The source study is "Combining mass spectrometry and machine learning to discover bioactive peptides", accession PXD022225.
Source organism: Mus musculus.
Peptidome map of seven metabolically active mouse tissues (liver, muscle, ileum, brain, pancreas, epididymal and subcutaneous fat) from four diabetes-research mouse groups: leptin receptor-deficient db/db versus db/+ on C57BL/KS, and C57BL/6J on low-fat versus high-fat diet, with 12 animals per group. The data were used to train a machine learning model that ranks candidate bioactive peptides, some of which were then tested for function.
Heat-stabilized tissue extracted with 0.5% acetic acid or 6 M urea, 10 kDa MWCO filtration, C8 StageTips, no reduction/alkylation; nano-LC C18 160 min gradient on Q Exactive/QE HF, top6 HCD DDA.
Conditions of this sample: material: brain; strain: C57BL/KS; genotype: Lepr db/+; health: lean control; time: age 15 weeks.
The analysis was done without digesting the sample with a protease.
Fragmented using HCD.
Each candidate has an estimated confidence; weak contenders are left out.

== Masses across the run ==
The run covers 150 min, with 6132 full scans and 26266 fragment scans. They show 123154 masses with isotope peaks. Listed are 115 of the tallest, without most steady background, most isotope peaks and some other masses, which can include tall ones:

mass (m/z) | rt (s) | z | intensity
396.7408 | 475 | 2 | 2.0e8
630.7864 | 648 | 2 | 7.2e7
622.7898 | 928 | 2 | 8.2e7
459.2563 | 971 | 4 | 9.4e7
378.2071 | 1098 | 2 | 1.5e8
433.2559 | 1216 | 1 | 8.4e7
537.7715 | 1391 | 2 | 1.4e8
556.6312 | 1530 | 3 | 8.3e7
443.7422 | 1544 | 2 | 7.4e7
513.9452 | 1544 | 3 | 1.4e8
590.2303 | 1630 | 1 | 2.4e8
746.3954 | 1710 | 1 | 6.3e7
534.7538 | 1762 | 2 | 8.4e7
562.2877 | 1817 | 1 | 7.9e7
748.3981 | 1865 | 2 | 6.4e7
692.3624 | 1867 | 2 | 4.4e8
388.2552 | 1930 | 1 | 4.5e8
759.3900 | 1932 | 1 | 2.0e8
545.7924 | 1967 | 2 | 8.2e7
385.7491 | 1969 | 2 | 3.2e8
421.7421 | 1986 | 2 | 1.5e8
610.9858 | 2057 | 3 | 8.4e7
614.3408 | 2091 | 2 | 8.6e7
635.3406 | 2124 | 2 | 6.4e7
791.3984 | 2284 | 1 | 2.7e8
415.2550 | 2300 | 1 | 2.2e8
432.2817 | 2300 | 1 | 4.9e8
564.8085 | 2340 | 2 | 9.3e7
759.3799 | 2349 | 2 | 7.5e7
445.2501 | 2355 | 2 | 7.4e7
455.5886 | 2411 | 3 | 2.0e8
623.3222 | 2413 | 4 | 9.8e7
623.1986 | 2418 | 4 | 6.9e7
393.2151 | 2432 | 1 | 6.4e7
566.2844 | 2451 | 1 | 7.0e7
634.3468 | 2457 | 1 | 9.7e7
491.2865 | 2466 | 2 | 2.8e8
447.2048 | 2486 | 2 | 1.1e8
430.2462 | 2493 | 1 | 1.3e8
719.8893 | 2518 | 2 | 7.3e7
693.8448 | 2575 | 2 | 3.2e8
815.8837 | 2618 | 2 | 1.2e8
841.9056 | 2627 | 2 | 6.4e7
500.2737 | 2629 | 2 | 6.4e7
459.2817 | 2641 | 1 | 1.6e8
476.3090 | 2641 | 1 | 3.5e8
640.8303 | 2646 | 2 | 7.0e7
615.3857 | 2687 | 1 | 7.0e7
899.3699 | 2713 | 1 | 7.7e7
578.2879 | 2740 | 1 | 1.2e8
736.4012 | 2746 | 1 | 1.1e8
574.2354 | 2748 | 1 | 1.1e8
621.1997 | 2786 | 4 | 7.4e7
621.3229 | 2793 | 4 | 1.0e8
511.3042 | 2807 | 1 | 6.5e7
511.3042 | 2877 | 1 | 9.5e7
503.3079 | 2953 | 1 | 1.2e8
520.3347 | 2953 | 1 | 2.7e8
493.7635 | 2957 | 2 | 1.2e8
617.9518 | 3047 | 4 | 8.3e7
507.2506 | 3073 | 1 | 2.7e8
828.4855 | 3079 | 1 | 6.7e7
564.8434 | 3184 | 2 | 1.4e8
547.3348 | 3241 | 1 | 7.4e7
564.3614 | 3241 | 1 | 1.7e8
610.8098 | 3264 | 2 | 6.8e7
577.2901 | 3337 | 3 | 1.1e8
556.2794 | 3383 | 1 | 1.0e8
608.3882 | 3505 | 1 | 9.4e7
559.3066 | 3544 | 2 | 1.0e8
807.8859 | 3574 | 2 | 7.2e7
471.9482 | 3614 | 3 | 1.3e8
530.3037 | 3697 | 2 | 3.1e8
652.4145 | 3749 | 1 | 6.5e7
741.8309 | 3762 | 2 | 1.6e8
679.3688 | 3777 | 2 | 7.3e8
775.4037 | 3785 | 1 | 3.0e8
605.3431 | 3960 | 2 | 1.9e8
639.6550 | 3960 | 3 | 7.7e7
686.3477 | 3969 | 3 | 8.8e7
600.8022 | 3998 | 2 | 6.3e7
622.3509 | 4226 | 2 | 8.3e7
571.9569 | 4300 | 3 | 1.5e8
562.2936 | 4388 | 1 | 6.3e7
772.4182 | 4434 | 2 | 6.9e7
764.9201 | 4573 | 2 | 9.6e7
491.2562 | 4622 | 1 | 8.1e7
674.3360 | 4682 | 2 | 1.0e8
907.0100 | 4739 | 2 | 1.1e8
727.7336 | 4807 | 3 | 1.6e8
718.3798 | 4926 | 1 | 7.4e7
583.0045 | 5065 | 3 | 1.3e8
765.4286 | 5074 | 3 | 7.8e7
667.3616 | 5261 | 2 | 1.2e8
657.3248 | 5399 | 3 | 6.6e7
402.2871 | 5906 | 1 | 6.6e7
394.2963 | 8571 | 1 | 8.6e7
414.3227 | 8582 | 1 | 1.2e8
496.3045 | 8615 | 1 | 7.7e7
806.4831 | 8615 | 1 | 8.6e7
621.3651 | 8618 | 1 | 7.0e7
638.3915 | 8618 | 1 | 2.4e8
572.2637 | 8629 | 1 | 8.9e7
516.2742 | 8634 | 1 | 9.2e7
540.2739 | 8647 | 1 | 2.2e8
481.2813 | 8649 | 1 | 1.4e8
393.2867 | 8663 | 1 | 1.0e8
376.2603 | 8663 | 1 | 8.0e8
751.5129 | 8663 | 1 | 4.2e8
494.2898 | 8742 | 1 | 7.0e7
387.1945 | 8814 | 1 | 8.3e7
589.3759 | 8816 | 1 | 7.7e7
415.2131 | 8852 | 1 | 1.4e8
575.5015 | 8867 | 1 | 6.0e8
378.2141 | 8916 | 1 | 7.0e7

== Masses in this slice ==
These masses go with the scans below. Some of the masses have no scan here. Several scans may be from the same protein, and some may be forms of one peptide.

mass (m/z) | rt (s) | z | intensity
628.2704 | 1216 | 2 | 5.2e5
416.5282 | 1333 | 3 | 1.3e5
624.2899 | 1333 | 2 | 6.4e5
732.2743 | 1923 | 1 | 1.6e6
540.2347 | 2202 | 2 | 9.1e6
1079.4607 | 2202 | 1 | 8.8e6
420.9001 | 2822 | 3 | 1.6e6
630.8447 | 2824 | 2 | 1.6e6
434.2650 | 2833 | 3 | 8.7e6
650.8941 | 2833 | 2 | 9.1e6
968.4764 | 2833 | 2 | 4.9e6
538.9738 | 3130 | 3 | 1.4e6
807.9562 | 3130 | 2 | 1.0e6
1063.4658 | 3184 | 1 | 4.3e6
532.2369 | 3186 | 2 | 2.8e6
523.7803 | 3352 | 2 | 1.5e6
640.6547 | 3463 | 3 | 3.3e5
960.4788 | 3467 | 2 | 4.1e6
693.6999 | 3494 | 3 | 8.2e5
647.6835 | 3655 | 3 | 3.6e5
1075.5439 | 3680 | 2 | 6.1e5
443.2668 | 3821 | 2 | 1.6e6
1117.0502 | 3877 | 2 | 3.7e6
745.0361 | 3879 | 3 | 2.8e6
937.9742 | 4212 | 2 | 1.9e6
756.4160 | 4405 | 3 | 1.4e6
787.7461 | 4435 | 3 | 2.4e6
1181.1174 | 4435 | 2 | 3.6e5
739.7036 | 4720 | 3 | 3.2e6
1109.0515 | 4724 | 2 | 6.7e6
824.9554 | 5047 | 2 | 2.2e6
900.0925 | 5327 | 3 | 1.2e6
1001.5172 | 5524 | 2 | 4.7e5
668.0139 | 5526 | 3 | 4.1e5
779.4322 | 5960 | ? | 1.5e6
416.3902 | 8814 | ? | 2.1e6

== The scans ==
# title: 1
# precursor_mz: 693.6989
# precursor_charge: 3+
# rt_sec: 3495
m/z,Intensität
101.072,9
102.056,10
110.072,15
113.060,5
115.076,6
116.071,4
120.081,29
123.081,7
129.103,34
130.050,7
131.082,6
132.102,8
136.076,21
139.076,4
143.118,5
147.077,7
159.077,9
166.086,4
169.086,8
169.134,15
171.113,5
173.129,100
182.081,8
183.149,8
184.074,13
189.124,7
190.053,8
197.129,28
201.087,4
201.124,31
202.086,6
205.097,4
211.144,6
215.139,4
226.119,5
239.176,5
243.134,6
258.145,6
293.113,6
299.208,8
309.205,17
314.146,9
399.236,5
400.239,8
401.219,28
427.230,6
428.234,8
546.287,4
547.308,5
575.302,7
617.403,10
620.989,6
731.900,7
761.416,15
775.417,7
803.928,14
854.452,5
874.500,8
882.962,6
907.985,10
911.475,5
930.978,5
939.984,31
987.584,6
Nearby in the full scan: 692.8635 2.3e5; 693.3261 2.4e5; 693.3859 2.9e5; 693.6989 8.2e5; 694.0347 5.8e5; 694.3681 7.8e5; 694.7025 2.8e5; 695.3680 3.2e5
Leading candidate: SLGGGTGSGM(ox)GTLLISKIREE
Confidence in the match: 99%
Runners-up: n/a
Ion assignments: y4 at 546.287, y6 at 761.416, y7 at 874.500, y8 at 987.584, y13++ at 731.900, y14++ at 775.417, y15++ at 803.928, y16++ at 854.452, y17++ at 882.962, y18++ at 911.475, y19++ at 939.984, b2 at 201.124, b3 at 258.145, y1-H2O at 130.050, y19-CH4SO++ at 907.985, y19-H2O++ at 930.978, a2 at 173.129, IRE internal at 399.236, Imm-E at 102.056

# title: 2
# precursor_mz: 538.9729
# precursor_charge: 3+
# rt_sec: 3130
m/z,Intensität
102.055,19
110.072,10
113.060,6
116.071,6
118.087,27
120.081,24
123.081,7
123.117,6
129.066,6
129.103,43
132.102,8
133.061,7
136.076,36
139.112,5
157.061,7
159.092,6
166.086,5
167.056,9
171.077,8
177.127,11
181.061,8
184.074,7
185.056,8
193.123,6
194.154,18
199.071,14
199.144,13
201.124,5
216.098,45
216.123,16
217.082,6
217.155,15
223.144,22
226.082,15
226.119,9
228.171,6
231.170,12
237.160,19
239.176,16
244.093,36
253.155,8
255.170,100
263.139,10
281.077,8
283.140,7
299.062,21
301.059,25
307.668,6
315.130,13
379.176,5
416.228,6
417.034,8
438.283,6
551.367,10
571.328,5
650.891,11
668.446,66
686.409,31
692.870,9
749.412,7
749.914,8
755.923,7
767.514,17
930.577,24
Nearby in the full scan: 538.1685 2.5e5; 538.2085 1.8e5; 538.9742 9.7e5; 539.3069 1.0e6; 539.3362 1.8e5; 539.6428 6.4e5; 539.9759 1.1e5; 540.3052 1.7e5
Leading candidate: NEAAGNKYVPRAILV
Confidence in the match: 99%
Runners-up: n/a
Ion assignments: y1 at 118.087, y2 at 231.170, y6 at 668.446, y7 at 767.514, y8 at 930.577, y12++ at 650.891, y13++ at 686.409, b2 at 244.093, b3 at 315.130, b13++ at 692.870, b14++ at 749.412, b2-H2O at 226.082, a2 at 216.098, PRAI internal at 438.283, PRAIL internal at 551.367, Imm-E at 102.055, Imm-Y at 136.076, b14++ isotope at 749.914

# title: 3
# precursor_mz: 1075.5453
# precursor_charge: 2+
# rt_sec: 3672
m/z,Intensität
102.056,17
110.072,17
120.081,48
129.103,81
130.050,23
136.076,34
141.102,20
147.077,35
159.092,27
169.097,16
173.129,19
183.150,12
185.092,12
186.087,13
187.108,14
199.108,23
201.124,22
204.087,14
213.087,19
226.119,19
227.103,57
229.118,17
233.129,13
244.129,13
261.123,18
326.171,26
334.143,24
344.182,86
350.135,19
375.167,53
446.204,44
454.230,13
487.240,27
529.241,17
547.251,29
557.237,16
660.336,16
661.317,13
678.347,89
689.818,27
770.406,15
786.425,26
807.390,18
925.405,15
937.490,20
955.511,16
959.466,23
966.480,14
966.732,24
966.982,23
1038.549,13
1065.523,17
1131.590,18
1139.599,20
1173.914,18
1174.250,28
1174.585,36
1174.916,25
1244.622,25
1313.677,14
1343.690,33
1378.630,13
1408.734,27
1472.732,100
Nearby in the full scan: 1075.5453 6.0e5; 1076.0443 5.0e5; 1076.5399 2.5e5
Leading candidate: SVM(ox)PSPKVSDTVVEPYNATL
Confidence in the match: 90%
Runners-up: n/a
Ion assignments: y6 at 678.347, y7 at 807.390, b2 at 187.108, b3 at 334.143, b12 at 1244.622, b13 at 1343.690, b14 at 1472.732, b18++ at 959.466, y6-H2O at 660.336, y6-NH3 at 661.317, b2-H2O at 169.097, b5-CH4SO at 454.230, b14-CH4SO at 1408.734, VEP internal at 326.171, PYN internal at 375.167, PYNA internal at 446.204, PYNAT internal at 547.251, Imm-E at 102.056, Imm-Y at 136.076

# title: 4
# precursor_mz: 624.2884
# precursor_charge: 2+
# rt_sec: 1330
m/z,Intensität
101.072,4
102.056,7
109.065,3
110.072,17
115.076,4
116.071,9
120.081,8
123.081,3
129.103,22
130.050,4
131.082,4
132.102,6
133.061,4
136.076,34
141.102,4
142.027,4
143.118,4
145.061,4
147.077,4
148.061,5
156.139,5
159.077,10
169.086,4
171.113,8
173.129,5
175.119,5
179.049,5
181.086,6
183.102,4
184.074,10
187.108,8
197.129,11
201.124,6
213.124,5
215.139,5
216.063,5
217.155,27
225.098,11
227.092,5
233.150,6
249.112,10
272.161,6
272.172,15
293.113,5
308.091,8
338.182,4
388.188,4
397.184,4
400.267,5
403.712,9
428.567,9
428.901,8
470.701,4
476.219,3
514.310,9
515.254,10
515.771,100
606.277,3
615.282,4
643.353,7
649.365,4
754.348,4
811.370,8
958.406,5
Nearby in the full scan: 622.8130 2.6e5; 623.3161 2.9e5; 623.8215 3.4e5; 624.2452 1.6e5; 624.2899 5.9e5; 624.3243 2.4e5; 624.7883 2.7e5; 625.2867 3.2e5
Leading candidate: HSLGGGTGSGM(ox)GTL
Confidence in the match: 99%
Runners-up: n/a
Ion assignments: y1 at 132.102, y2 at 233.150, b2 at 225.098, b3 at 338.182, b9 at 754.348, b10 at 811.370, b11 at 958.406, y2-H2O at 215.139, y3-H2O at 272.161, y5-H2O at 476.219, b10-H2O++ at 397.184, b11-H2O++ at 470.701, parent-H2O++ at 615.282, Imm-H at 110.072

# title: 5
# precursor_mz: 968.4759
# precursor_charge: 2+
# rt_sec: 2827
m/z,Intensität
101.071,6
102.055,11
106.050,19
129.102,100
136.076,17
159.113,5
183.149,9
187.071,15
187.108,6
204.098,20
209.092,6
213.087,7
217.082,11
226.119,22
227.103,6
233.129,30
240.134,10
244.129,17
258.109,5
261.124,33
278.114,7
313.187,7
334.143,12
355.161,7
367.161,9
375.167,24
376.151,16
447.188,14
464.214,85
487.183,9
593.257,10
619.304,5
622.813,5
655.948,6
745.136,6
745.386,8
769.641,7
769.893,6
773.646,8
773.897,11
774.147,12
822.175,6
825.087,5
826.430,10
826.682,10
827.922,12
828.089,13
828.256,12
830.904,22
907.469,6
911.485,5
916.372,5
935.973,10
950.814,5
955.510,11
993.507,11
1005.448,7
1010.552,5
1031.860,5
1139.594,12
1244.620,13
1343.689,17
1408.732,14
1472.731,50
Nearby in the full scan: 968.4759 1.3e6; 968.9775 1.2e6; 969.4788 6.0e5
Compared with scan 3, the neutral mass is about 214.14 Da lighter. Recurring here: that scan's b2, b3, b12, b13 and b14. Shifted by that mass: scan 3's y6 to 464.214 (y4 here), y7 to 593.257 (y5 here).
Leading candidate: SVM(ox)PSPKVSDTVVEPYNA
Confidence in the match: 90%
Runners-up: n/a
Ion assignments: y2 at 204.098, y3 at 367.161, y4 at 464.214, y5 at 593.257, b2 at 187.108, b3 at 334.143, b12 at 1244.620, b12++ at 622.813, b13 at 1343.689, b14 at 1472.731, y2-NH3 at 187.071, y4-NH3 at 447.188, b14-CH4SO at 1408.732, a2 at 159.113, SPK internal at 313.187, PYN internal at 375.167, Imm-E at 102.055, Imm-Y at 136.076

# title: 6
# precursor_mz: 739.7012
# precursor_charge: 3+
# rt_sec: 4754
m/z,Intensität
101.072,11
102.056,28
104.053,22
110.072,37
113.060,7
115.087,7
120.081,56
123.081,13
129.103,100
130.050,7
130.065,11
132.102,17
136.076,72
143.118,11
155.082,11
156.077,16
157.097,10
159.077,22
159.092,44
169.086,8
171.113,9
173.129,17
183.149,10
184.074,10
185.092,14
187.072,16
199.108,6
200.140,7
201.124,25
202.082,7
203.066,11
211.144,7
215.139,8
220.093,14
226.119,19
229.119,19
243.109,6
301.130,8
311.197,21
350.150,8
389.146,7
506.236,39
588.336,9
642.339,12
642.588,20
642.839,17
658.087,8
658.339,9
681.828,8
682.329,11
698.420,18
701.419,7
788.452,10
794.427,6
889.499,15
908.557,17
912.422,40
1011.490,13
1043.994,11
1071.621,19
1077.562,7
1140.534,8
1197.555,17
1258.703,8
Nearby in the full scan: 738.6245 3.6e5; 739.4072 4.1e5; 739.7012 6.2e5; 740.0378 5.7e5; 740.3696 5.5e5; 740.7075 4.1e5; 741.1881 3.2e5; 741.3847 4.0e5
Leading candidate: (ac)-SYGRPPPDVEGMTSLKVDNL
Confidence in the match: 99%
Runners-up: n/a
Ion assignments: y1 at 132.102, y5 at 588.336, y6 at 701.419, y7 at 788.452, y8 at 889.499, y10 at 1077.562, b1 at 130.050, b4 at 506.236, b8 at 912.422, b9 at 1011.490, b10 at 1140.534, b11 at 1197.555, y2-NH3 at 229.119, b6-H2O at 682.329, a1 at 102.056, Imm-M at 104.053, Imm-Y at 136.076

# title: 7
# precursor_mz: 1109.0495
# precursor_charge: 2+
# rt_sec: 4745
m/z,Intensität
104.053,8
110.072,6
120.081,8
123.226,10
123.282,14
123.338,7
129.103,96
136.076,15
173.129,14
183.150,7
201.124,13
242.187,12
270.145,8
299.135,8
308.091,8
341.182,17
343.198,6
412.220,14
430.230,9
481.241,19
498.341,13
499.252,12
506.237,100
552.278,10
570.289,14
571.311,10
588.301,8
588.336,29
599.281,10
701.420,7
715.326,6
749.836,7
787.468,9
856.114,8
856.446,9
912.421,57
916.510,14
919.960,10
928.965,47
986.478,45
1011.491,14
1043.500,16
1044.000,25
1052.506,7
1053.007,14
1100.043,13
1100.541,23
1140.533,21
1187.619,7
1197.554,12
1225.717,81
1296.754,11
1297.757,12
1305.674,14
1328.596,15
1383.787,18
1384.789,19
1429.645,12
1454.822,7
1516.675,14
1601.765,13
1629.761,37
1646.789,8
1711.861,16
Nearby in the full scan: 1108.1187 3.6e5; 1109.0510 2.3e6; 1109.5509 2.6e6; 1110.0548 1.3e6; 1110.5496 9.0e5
Same neutral mass as scan 6, at another charge and at about the same time. The peaks in common include that scan's b4, b8, b9, b10, b11, y5 and y6.
Leading candidate: (ac)-SYGRPPPDVEGMTSLKVDNL
Confidence in the match: 99%
Runners-up: n/a
Ion assignments: y5 at 588.336, y6 at 701.420, y12 at 1305.674, y16 at 1711.861, b4 at 506.237, b8 at 912.421, b9 at 1011.491, b10 at 1140.533, b11 at 1197.554, b11++ at 599.281, b12 at 1328.596, b13 at 1429.645, b13++ at 715.326, b14 at 1516.675, b15 at 1629.761, b17++ at 928.965, b18++ at 986.478, b19++ at 1043.500, y5-NH3 at 571.311, b14-H2O++ at 749.836, b17-H2O++ at 919.960, a15 at 1601.765, parent-H2O++ at 1100.043, parent-NH3++ at 1100.541, SL-CO internal at 173.129, SL internal at 201.124, LK internal at 242.187, KVD internal at 343.198, Imm-M at 104.053, Imm-Y at 136.076, b19++ isotope at 1044.000

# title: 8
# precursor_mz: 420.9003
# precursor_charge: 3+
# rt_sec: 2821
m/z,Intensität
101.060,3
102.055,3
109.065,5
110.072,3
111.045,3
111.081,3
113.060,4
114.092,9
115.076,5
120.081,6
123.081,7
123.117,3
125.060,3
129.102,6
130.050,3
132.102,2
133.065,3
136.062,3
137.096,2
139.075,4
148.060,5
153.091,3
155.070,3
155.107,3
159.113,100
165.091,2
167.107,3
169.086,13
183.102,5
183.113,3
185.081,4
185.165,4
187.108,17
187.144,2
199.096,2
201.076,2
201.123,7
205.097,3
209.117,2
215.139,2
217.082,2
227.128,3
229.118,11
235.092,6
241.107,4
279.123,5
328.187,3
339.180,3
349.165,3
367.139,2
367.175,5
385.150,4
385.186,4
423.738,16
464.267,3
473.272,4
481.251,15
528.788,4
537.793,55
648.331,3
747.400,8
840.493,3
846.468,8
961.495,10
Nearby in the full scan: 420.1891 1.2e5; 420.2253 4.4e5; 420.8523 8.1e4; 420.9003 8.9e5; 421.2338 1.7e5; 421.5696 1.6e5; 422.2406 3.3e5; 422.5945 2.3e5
Leading candidate: SVLDVVRKESE
Confidence in the match: 99%
Runners-up: n/a
Ion assignments: y1 at 148.060, y2 at 235.092, y5 at 648.331, y6 at 747.400, y7 at 846.468, y7++ at 423.738, y8 at 961.495, y8++ at 481.251, y9++ at 537.793, b2 at 187.108, y1-H2O at 130.050, y2-H2O at 217.082, y9-H2O++ at 528.788, a2 at 159.113, LD-CO internal at 201.123, LD internal at 229.118, VLD internal at 328.187, Imm-E at 102.055

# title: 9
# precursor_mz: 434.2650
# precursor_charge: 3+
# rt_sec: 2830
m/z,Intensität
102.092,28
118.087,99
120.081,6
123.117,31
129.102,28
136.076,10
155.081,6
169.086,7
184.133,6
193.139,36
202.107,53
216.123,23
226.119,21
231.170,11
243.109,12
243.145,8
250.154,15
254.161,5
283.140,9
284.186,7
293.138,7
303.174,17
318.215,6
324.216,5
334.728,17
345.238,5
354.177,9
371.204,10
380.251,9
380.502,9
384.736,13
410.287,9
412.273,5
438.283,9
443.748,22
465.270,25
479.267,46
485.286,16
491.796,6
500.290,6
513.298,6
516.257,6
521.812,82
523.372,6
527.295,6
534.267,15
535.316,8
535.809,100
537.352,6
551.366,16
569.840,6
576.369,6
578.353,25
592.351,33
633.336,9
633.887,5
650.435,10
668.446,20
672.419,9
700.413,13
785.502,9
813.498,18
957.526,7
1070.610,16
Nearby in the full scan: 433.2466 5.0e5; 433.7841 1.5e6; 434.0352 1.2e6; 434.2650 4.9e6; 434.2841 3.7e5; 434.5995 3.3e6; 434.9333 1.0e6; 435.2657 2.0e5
Relative to scan 2, this peptide measures about 314.12 Da lighter. Shared peaks include that scan's y1, y2 and y6. Moved by the same mass, divided by the ion's charge: scan 2's b13++ to 535.809 (b10++ here), b14++ to 592.351 (b11++ here).
Leading candidate: AGNKYVPRAILV
Confidence in the match: 99%
Runners-up: n/a
Ion assignments: y1 at 118.087, y2 at 231.170, y6 at 668.446, y6++ at 334.728, b3 at 243.109, b4 at 371.204, b5 at 534.267, b6 at 633.336, b8++ at 443.748, b9 at 957.526, b9++ at 479.267, b10 at 1070.610, b10++ at 535.809, b11++ at 592.351, y10-NH3++ at 578.353, b4-NH3 at 354.177, b5-H2O at 516.257, b10-NH3++ at 527.295, NK internal at 243.145, PR internal at 254.161, PRAI internal at 438.283, PRAIL internal at 551.366, Imm-Y at 136.076

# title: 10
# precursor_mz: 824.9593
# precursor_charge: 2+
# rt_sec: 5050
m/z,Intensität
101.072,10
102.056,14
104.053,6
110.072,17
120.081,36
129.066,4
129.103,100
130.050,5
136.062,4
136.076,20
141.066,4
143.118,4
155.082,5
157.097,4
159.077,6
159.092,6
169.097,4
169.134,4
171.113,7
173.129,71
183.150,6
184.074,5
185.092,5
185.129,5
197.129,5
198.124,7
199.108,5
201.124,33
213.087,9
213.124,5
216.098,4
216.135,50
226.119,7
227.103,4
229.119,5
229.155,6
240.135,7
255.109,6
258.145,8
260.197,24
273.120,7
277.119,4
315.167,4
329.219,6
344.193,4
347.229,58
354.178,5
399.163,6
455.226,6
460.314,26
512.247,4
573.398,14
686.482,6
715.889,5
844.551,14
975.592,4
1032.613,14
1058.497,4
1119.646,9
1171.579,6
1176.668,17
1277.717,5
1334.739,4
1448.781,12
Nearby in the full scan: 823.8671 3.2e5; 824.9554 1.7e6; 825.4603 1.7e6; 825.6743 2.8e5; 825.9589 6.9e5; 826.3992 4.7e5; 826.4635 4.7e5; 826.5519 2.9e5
Leading candidate: SLGGGTGSGMGTLLISKI
Confidence in the match: 90%
Runners-up: n/a
Ion assignments: y2 at 260.197, y3 at 347.229, y4 at 460.314, y5 at 573.398, y6 at 686.482, y8 at 844.551, y9 at 975.592, y10 at 1032.613, y11 at 1119.646, y12 at 1176.668, y13 at 1277.717, y14 at 1334.739, y16 at 1448.781, b2 at 201.124, b3 at 258.145, b4 at 315.167, y3-H2O at 329.219, y16-H2O++ at 715.889, b3-H2O at 240.135, b5-H2O at 354.178, b6-H2O at 455.226, b7-H2O at 512.247, b13-H2O at 1058.497, b14-H2O at 1171.579, a2 at 173.129, GT-H2O internal at 141.066, LG-CO internal at 143.118, GT internal at 159.077, LG internal at 171.113, SK-H2O internal at 198.124, GGT internal at 216.098, SK internal at 216.135, GGGT internal at 273.120, Imm-M at 104.053

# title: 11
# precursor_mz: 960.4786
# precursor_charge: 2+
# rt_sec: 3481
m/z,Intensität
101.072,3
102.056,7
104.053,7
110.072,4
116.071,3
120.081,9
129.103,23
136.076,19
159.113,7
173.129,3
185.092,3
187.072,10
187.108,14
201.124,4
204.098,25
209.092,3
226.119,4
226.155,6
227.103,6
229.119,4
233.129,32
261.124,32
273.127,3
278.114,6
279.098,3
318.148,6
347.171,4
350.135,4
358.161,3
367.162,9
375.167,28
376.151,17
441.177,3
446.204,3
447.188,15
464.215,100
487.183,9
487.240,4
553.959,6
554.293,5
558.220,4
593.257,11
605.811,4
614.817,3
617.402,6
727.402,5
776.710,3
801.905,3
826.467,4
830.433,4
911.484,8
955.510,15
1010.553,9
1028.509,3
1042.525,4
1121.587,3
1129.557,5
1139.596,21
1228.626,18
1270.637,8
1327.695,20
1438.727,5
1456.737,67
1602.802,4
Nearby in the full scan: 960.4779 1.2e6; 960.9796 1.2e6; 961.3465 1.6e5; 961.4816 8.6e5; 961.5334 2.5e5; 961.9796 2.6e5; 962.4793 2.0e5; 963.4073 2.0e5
Compared with scan 5, this peptide measures about 15.99 Da lighter. Shared peaks include that scan's b2, y2, y3, y4 and y5. Shifted by that mass, divided by the ion's charge: that scan's b3 to 318.148, b12 to 1228.626, b12++ to 614.817, b13 to 1327.695, b14 to 1456.737.
Leading candidate: SVMPSPKVSDTVVEPYNA
Confidence in the match: 99%
Runners-up: n/a
Ion assignments: y2 at 204.098, y3 at 367.162, y4 at 464.215, y5 at 593.257, y15 at 1602.802, y15++ at 801.905, b2 at 187.108, b3 at 318.148, b10 at 1028.509, b11 at 1129.557, b12 at 1228.626, b12++ at 614.817, b13 at 1327.695, b14 at 1456.737, y2-NH3 at 187.072, y3-NH3 at 350.135, y4-H2O at 446.204, y4-NH3 at 447.188, b12-H2O++ at 605.811, b14-H2O at 1438.727, a2 at 159.113, TV-CO internal at 173.129, PS internal at 185.092, TV internal at 201.124, EP-H2O internal at 209.092, PK internal at 226.155, EP internal at 227.103, VE internal at 229.119, PY-CO internal at 233.129, PY internal at 261.124, YN internal at 278.114, PYN internal at 375.167, Imm-E at 102.056, Imm-M at 104.053, Imm-Y at 136.076

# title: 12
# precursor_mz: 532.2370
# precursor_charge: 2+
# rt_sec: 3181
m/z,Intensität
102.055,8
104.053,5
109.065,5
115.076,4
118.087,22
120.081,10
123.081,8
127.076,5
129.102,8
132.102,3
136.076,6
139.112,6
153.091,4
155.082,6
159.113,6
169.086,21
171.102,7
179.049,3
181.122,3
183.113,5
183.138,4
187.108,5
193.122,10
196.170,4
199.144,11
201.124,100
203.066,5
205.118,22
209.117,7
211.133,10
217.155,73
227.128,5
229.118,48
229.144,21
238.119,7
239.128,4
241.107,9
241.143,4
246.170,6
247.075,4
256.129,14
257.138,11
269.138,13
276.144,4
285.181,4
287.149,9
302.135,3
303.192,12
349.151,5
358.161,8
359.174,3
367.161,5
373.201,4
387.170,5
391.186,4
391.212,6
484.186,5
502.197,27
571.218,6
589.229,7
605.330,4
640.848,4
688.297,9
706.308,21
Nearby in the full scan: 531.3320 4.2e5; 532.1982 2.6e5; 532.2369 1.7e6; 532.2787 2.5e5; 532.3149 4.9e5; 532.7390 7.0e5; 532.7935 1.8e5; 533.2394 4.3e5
Leading candidate: DLEPGTMDSV
Confidence in the match: 90%
Runners-up: n/a
Ion assignments: y1 at 118.087, y2 at 205.118, y7 at 706.308, b2 at 229.118, b3 at 358.161, y2-H2O at 187.108, y3-H2O at 302.135, y7-H2O at 688.297, a2 at 201.124, PGT-H2O internal at 238.119, PGT internal at 256.129, PGTM internal at 387.170, PGTMD internal at 502.197, PGTMDS internal at 589.229, Imm-E at 102.055, Imm-M at 104.053

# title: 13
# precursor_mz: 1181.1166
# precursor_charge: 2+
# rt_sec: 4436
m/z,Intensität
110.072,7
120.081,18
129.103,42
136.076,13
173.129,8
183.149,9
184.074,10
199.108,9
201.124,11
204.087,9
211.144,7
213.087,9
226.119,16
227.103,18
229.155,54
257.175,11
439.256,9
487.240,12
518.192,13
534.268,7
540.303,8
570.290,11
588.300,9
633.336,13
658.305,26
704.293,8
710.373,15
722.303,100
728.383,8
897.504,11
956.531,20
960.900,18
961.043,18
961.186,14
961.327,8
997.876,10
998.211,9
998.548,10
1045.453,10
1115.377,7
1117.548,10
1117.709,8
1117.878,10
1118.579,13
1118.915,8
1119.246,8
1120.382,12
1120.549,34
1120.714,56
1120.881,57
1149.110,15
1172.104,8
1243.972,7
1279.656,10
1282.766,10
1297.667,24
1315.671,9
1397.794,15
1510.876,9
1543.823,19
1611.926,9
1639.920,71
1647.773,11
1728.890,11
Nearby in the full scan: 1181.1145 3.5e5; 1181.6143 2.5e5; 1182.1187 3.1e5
Compared with scan 9, the neutral mass is about 1060.45 Da heavier. Shared peaks include that scan's b5 and b6. Shifted by that mass: scan 9's y6 to 1728.890 (y16 here).
Leading candidate: AGNKYVPRAILVDLEPGTM(ox)DSV
Confidence in the match: 90%
Runners-up: n/a
Ion assignments: y7 at 722.303, y16 at 1728.890, b5 at 534.268, b6 at 633.336, b12 at 1282.766, b13 at 1397.794, b14 at 1510.876, b15 at 1639.920, b17++ at 897.504, y7-CH4SO at 658.305, y7-H2O at 704.293, a15 at 1611.926, parent-CH4SO++ at 1149.110, parent-H2O++ at 1172.104, PGTM(ox)D internal at 518.192, Imm-Y at 136.076

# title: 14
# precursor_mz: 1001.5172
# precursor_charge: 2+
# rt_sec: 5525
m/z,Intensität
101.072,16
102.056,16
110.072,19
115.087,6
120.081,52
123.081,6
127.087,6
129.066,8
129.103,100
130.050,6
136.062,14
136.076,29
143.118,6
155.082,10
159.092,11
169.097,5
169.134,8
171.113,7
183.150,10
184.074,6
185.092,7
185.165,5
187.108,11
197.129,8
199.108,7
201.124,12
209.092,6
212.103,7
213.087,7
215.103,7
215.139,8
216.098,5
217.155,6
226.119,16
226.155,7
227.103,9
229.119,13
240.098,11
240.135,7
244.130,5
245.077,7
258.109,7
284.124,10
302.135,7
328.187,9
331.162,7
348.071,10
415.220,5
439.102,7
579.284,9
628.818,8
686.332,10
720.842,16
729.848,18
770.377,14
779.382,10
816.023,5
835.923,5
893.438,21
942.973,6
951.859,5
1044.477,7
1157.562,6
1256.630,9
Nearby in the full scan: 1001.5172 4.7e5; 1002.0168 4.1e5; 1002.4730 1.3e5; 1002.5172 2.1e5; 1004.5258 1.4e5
Leading candidate: AKGHYTEGAELVDSVLDVV
Confidence in the match: 98%
Runners-up: n/a
Ion assignments: y2 at 217.155, b10 at 1044.477, b11 at 1157.562, b11++ at 579.284, b12 at 1256.630, b12++ at 628.818, b13++ at 686.332, b14++ at 729.848, b15++ at 779.382, b16++ at 835.923, b17++ at 893.438, b18++ at 942.973, b3-NH3 at 240.135, b14-H2O++ at 720.842, b15-H2O++ at 770.377, EGA-H2O internal at 240.098, EGA internal at 258.109, VDS-H2O internal at 284.124, VDS internal at 302.135, LVD internal at 328.187, LVDS internal at 415.220, Imm-E at 102.056, Imm-H at 110.072, Imm-Y at 136.076

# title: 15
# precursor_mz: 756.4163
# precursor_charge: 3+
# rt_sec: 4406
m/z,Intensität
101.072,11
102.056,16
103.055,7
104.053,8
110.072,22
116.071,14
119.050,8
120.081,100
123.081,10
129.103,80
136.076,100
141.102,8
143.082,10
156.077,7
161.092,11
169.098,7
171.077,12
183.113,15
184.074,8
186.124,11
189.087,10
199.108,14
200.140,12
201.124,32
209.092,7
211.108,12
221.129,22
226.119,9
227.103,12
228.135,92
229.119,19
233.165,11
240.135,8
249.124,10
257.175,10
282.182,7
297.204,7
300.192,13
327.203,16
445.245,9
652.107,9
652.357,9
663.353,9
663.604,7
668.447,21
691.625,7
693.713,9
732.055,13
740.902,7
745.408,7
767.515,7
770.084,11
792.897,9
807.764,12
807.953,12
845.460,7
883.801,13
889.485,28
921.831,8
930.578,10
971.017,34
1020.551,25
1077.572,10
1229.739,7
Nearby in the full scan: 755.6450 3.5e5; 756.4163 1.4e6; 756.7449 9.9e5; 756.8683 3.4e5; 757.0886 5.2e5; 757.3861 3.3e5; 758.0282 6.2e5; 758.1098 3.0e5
Compared with scan 2, the neutral mass is about 652.33 Da heavier. Shared peaks include scan 2's y6, y7 and y8.
Leading candidate: INVYYNEAAGNKYVPRAILV
Confidence in the match: 90%
Runners-up: n/a
Ion assignments: y6 at 668.447, y7 at 767.515, y8 at 930.578, y11 at 1229.739, y15++ at 807.953, y16++ at 889.485, y17++ at 971.017, y18++ at 1020.551, y19++ at 1077.572, b2 at 228.135, b3 at 327.203, b2-NH3 at 211.108, a2 at 200.140, Imm-E at 102.056, Imm-Y at 136.076

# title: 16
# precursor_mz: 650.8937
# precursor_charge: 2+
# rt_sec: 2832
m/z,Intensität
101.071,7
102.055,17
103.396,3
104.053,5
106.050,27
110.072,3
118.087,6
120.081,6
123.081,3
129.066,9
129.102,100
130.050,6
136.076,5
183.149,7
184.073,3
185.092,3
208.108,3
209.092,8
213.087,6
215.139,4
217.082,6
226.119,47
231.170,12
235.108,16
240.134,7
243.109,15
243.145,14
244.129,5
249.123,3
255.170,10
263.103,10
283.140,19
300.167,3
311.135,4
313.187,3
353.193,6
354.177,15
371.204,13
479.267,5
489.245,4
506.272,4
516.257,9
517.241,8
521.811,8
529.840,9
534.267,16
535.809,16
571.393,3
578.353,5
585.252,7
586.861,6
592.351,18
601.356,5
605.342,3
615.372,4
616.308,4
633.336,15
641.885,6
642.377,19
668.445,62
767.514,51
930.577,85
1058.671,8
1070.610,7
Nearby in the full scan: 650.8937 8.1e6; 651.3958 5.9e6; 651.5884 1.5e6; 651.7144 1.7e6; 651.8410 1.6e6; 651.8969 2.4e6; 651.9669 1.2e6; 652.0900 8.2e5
Same neutral mass as scan 9, at another charge and at about the same time. The peaks in common include that scan's b6, b9++, b10, b10++, b11++, y1, y2 and y6.
Leading candidate: AGNKYVPRAILV
Confidence in the match: 99%
Runners-up: n/a
Ion assignments: y1 at 118.087, y2 at 231.170, y5 at 571.393, y6 at 668.445, y7 at 767.514, y8 at 930.577, y9 at 1058.671, y9++ at 529.840, y10++ at 586.861, y11++ at 615.372, b2 at 129.066, b3 at 243.109, b4 at 371.204, b5 at 534.267, b6 at 633.336, b9++ at 479.267, b10 at 1070.610, b10++ at 535.809, b11++ at 592.351, y10-NH3++ at 578.353, b4-H2O at 353.193, b4-NH3 at 354.177, b5-H2O at 516.257, b5-NH3 at 517.241, b6-NH3 at 616.308, a2 at 101.071, a5 at 506.272, a6 at 605.342, parent-H2O++ at 641.885, parent-NH3++ at 642.377, NK internal at 243.145, GNK internal at 300.167, Imm-Y at 136.076

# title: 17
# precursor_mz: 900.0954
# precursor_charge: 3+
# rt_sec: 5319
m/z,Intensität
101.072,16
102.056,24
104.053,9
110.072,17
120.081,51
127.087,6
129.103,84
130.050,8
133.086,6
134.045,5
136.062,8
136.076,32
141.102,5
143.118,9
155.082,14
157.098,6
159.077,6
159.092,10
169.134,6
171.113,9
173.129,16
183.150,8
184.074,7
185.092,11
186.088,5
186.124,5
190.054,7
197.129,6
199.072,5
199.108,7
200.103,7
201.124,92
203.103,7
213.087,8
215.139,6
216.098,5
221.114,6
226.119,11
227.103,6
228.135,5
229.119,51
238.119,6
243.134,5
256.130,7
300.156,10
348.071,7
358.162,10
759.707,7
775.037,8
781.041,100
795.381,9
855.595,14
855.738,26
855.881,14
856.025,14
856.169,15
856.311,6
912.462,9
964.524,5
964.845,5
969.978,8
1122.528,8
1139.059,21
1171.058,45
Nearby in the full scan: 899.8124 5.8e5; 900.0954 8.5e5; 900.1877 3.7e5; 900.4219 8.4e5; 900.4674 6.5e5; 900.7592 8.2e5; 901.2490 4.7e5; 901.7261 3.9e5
Leading candidate: DLEPGTM(ox)DSVRSGPFGQIFRPDNF
Confidence in the match: 45%
Runners-up: DLEPGTM(ox)DSVRSGPFGQLFRPDNF, probability 45%
These differ only by I and L, which have the same mass.
Ion assignments, assuming the first: y6 at 795.381, y16++ at 912.462, y17++ at 969.978, y20++ at 1122.528, y21++ at 1171.058, y21+++ at 781.041, b2 at 229.119, b3 at 358.162, y21-CH4SO++ at 1139.059, a2 at 201.124, PGT-H2O internal at 238.119, PGT internal at 256.130, Imm-Q at 101.072, Imm-E at 102.056, Imm-M at 104.053, Imm-F at 120.081

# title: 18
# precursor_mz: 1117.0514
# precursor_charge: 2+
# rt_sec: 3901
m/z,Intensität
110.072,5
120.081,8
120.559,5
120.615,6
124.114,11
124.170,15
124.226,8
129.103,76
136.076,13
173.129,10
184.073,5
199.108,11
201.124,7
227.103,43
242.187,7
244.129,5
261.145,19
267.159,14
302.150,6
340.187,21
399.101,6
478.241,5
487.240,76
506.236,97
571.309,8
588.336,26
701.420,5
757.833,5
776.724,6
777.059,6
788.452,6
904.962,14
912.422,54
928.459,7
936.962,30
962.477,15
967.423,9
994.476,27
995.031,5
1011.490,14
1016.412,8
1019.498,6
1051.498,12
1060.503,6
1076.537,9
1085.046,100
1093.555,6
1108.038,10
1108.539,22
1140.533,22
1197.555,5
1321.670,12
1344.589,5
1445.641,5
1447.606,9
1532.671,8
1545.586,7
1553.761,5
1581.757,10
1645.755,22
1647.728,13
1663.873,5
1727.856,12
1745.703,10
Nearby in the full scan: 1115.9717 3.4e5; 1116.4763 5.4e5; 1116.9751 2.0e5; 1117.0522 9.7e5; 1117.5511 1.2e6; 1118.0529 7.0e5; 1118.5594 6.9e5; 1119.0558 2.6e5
Against scan 7, this peptide measures about 16.00 Da heavier. Recurring here: that scan's b4, b8, b9, b10, b11, y5 and y6. Shifted by that mass, divided by the ion's charge: that scan's b12 to 1344.589, b13 to 1445.641, b14 to 1532.671, b15 to 1645.755, b17++ to 936.962.
Leading candidate: (ac)-SYGRPPPDVEGM(ox)TSLKVDNL
Confidence in the match: 99%
Runners-up: n/a
Ion assignments: y5 at 588.336, y6 at 701.420, y7 at 788.452, y10 at 1093.555, y12 at 1321.670, y16 at 1727.856, b4 at 506.236, b8 at 912.422, b9 at 1011.490, b10 at 1140.533, b11 at 1197.555, b12 at 1344.589, b13 at 1445.641, b14 at 1532.671, b15 at 1645.755, b17++ at 936.962, b18++ at 994.476, b19++ at 1051.498, y5-NH3 at 571.309, y10-NH3 at 1076.537, y18-NH3++ at 962.477, b14-H2O++ at 757.833, b15-CH4SO at 1581.757, a4 at 478.241, parent-CH4SO++ at 1085.046, parent-H2O++ at 1108.038, parent-NH3++ at 1108.539, SL-CO internal at 173.129, SL internal at 201.124, LK internal at 242.187, Imm-Y at 136.076

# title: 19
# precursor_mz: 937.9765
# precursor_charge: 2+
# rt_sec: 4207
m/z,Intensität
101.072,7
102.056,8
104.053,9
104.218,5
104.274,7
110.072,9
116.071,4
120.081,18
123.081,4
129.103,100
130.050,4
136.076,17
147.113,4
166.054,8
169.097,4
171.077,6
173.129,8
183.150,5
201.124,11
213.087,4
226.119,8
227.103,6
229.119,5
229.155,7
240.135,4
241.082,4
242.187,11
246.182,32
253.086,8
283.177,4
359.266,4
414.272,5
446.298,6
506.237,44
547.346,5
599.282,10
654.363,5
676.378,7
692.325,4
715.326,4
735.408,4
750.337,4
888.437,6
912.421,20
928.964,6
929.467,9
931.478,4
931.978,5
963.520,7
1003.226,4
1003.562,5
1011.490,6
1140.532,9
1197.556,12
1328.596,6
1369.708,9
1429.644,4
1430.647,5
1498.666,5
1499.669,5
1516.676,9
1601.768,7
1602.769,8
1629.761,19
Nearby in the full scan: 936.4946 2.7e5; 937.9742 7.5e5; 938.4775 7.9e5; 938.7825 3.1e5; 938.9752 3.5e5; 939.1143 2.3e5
Against scan 6, the neutral mass is about 342.14 Da lighter. Shared peaks include that scan's b1, b4, b8, b9, b10 and b11. Shifted by that mass: scan 6's y6 to 359.266 (y3 here), y7 to 446.298 (y4 here), y8 to 547.346 (y5 here), y10 to 735.408 (y7 here).
Leading candidate: (ac)-SYGRPPPDVEGMTSLKV
Confidence in the match: 99%
Runners-up: n/a
Ion assignments: y2 at 246.182, y3 at 359.266, y4 at 446.298, y5 at 547.346, y7 at 735.408, y9 at 963.520, y13 at 1369.708, b1 at 130.050, b4 at 506.237, b8 at 912.421, b9 at 1011.490, b10 at 1140.532, b11 at 1197.556, b11++ at 599.282, b12 at 1328.596, b13 at 1429.644, b13++ at 715.326, b14 at 1516.676, b15 at 1629.761, y2-NH3 at 229.155, b14-H2O at 1498.666, a1 at 102.056, a15 at 1601.768, parent-H2O++ at 928.964, parent-NH3++ at 929.467, SL-CO internal at 173.129, SL internal at 201.124, PD internal at 213.087, VE internal at 229.119, LK internal at 242.187, Imm-M at 104.053, Imm-Y at 136.076, b13 isotope at 1430.647, b14-H2O isotope at 1499.669, a15 isotope at 1602.769

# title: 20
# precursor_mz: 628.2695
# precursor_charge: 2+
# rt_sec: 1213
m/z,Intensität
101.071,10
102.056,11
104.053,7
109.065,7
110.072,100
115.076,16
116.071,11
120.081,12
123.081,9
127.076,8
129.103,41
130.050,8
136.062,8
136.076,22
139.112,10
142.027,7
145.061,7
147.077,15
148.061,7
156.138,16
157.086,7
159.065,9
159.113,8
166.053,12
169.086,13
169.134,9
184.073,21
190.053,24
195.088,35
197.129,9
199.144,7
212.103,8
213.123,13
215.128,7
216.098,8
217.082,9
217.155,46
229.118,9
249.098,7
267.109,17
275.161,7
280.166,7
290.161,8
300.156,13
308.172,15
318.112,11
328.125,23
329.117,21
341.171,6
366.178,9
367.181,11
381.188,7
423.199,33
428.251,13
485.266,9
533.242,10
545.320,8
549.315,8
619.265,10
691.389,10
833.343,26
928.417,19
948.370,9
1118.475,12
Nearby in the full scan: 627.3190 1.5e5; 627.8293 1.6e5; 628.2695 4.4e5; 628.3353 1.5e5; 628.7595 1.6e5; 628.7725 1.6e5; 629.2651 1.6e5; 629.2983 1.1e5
Leading candidate: HGIDPTGSYHGD
Confidence in the match: 90%
Runners-up: n/a
Ion assignments: y3 at 328.125, y8 at 833.343, y9 at 948.370, y11 at 1118.475, b2 at 195.088, b3 at 308.172, b4 at 423.199, b9 at 928.417, b10++ at 533.242, b3-H2O at 290.161, parent-H2O++ at 619.265, Imm-H at 110.072, Imm-Y at 136.076

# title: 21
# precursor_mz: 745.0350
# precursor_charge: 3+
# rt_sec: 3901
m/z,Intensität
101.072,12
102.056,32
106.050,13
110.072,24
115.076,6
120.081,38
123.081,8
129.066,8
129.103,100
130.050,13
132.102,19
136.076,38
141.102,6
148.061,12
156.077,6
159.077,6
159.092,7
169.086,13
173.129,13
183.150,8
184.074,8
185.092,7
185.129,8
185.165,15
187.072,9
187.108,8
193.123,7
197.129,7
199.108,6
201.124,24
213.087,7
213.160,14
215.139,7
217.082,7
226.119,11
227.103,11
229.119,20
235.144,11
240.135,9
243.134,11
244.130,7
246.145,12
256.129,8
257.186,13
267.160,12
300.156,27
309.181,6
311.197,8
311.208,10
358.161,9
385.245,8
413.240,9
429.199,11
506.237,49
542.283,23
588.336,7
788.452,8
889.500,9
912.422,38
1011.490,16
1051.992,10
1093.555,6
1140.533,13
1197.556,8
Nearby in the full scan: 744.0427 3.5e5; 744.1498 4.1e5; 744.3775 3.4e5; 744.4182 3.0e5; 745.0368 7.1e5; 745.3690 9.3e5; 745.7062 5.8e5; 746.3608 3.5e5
The same neutral mass as scan 18, at another charge and at about the same time. The peaks in common include scan 18's b4, b8, b9, b10, b11, y5, y7 and y10.
Leading candidate: (ac)-SYGRPPPDVEGM(ox)TSLKVDNL
Confidence in the match: 99%
Runners-up: n/a
Ion assignments: y1 at 132.102, y2 at 246.145, y5 at 588.336, y7 at 788.452, y8 at 889.500, y10 at 1093.555, b1 at 130.050, b4 at 506.237, b8 at 912.422, b9 at 1011.490, b10 at 1140.533, b11 at 1197.556, y2-NH3 at 229.119, a1 at 102.056, Imm-Y at 136.076

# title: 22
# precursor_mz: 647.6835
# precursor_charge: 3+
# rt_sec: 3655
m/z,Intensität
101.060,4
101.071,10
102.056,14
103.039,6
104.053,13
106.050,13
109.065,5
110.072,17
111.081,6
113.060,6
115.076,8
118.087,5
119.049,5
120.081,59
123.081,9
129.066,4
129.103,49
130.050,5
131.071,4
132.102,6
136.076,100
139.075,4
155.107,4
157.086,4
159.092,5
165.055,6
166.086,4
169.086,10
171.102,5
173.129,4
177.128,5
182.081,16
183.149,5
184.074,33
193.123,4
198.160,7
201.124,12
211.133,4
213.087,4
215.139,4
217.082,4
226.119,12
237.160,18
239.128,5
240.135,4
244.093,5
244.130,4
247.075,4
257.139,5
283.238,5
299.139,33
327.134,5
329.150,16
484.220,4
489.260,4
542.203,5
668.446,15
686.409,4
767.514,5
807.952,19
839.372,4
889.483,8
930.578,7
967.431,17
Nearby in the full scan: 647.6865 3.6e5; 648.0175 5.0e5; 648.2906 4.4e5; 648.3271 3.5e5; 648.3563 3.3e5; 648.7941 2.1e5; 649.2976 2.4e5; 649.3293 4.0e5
Against scan 2, this peptide measures about 326.13 Da heavier. Recurring here: that scan's y1, y6, y7, y8 and y13++.
Leading candidate: YYNEAAGNKYVPRAILV
Confidence in the match: 90%
Runners-up: n/a
Ion assignments: y1 at 118.087, y6 at 668.446, y7 at 767.514, y8 at 930.578, y13++ at 686.409, y15++ at 807.952, y16++ at 889.483, b2 at 327.134, a2 at 299.139, Imm-E at 102.056, Imm-Y at 136.076

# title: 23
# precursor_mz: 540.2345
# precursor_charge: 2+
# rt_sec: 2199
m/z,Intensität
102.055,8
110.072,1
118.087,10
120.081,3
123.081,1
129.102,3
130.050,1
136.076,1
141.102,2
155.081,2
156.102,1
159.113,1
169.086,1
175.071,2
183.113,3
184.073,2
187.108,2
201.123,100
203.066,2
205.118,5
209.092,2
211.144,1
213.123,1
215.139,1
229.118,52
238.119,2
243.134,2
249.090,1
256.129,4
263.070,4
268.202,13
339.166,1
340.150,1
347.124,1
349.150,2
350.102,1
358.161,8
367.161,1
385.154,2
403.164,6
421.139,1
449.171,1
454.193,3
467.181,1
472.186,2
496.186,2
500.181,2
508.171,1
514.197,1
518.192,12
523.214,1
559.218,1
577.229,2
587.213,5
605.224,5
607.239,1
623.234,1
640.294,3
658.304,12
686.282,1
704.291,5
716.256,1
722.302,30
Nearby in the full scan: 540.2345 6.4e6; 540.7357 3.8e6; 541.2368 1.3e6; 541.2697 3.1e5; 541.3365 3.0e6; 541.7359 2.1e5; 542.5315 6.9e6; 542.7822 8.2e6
Relative to scan 12, the neutral mass is about 16.00 Da heavier. The peaks in common include scan 12's b2, b3, y1 and y2. Moved by the same mass: that scan's y7 to 722.302.
Leading candidate: DLEPGTM(ox)DSV
Confidence in the match: 99%
Runners-up: n/a
Ion assignments: y1 at 118.087, y2 at 205.118, y4 at 467.181, y7 at 722.302, b2 at 229.118, b3 at 358.161, y2-H2O at 187.108, y4-H2O at 449.171, y6-H2O at 607.239, y7-CH4SO at 658.304, y7-H2O at 704.291, b3-H2O at 340.150, a2 at 201.123, PG internal at 155.081, DS-CO internal at 175.071, DS internal at 203.066, LE-CO internal at 215.139, PGT-H2O internal at 238.119, LE internal at 243.134, TM(ox) internal at 249.090, PGT internal at 256.129, M(ox)D internal at 263.070, M(ox)DS internal at 350.102, PGTM(ox) internal at 403.164, GTM(ox)D internal at 421.139, PGTM(ox)D internal at 518.192, PGTM(ox)DS internal at 605.224, Imm-E at 102.055

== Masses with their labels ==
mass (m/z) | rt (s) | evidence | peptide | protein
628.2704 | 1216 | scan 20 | HGIDPTGSYHGD | Tubb2a (or a close relative)
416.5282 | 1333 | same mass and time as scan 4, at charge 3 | HSLGGGTGSGM(ox)GTL | Tubb2a (or a close relative)
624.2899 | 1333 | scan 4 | HSLGGGTGSGM(ox)GTL | Tubb2a (or a close relative)
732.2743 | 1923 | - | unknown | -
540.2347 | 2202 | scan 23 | DLEPGTM(ox)DSV | Tubb2a (or a close relative)
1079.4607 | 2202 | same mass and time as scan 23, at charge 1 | DLEPGTM(ox)DSV | Tubb2a (or a close relative)
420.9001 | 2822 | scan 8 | SVLDVVRKESE | Tubb2a (or a close relative)
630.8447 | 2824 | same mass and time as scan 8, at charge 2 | SVLDVVRKESE | Tubb2a (or a close relative)
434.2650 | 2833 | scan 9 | AGNKYVPRAILV | Tubb2a
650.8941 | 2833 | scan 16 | AGNKYVPRAILV | Tubb2a
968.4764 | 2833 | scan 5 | SVM(ox)PSPKVSDTVVEPYNA | Tubb2a (or a close relative)
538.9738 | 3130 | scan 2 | NEAAGNKYVPRAILV | Tubb2a
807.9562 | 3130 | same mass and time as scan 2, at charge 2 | NEAAGNKYVPRAILV | Tubb2a
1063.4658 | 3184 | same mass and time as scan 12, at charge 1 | DLEPGTMDSV | Tubb2a (or a close relative)
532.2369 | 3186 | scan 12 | DLEPGTMDSV | Tubb2a (or a close relative)
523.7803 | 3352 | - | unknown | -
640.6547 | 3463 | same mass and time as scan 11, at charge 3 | SVMPSPKVSDTVVEPYNA | Tubb2a (or a close relative)
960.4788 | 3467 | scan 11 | SVMPSPKVSDTVVEPYNA | Tubb2a (or a close relative)
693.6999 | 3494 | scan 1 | SLGGGTGSGM(ox)GTLLISKIREE | Tubb2a (or a close relative)
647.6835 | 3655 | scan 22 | YYNEAAGNKYVPRAILV | Tubb2a
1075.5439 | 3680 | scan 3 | SVM(ox)PSPKVSDTVVEPYNATL | Tubb2a (or a close relative)
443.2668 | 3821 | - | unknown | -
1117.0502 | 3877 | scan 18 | (ac)-SYGRPPPDVEGM(ox)TSLKVDNL | Srsf2
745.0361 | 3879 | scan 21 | (ac)-SYGRPPPDVEGM(ox)TSLKVDNL | Srsf2
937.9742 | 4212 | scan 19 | (ac)-SYGRPPPDVEGMTSLKV | Srsf2
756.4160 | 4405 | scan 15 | INVYYNEAAGNKYVPRAILV | Tubb2a
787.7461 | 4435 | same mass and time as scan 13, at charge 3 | AGNKYVPRAILVDLEPGTM(ox)DSV | Tubb2a
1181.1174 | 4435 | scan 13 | AGNKYVPRAILVDLEPGTM(ox)DSV | Tubb2a
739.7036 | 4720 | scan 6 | (ac)-SYGRPPPDVEGMTSLKVDNL | Srsf2
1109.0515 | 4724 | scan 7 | (ac)-SYGRPPPDVEGMTSLKVDNL | Srsf2
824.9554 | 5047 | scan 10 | SLGGGTGSGMGTLLISKI | Tubb2a (or a close relative)
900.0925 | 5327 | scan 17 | DLEPGTM(ox)DSVRSGPFGQIFRPDNF (I or L uncertain) | Tubb2a (or a close relative)
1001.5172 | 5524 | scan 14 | AKGHYTEGAELVDSVLDVV | Tubb2a (or a close relative)
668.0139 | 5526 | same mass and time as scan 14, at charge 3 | AKGHYTEGAELVDSVLDVV | Tubb2a (or a close relative)
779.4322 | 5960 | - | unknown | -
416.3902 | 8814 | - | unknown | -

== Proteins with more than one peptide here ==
- Scans 1, 2, 3, 4, 5, 8, 9, 10, 11, 12, 13, 14, 15, 16, 17, 20, 22 and 23: 15 peptides of Tubulin beta-2A chain (Tubb2a, Q7TMM9). These scans cover residues 28-39, 47-90, 102-125, 137-158 and 168-187 of its 445 residues. 10 of the peptides could also come from a close relative.
- Scans 6, 7, 18, 19 and 21: 2 peptides of Serine/arginine-rich splicing factor 2 (Srsf2, Q62093). These scans cover residues 2-21 of its 221 residues.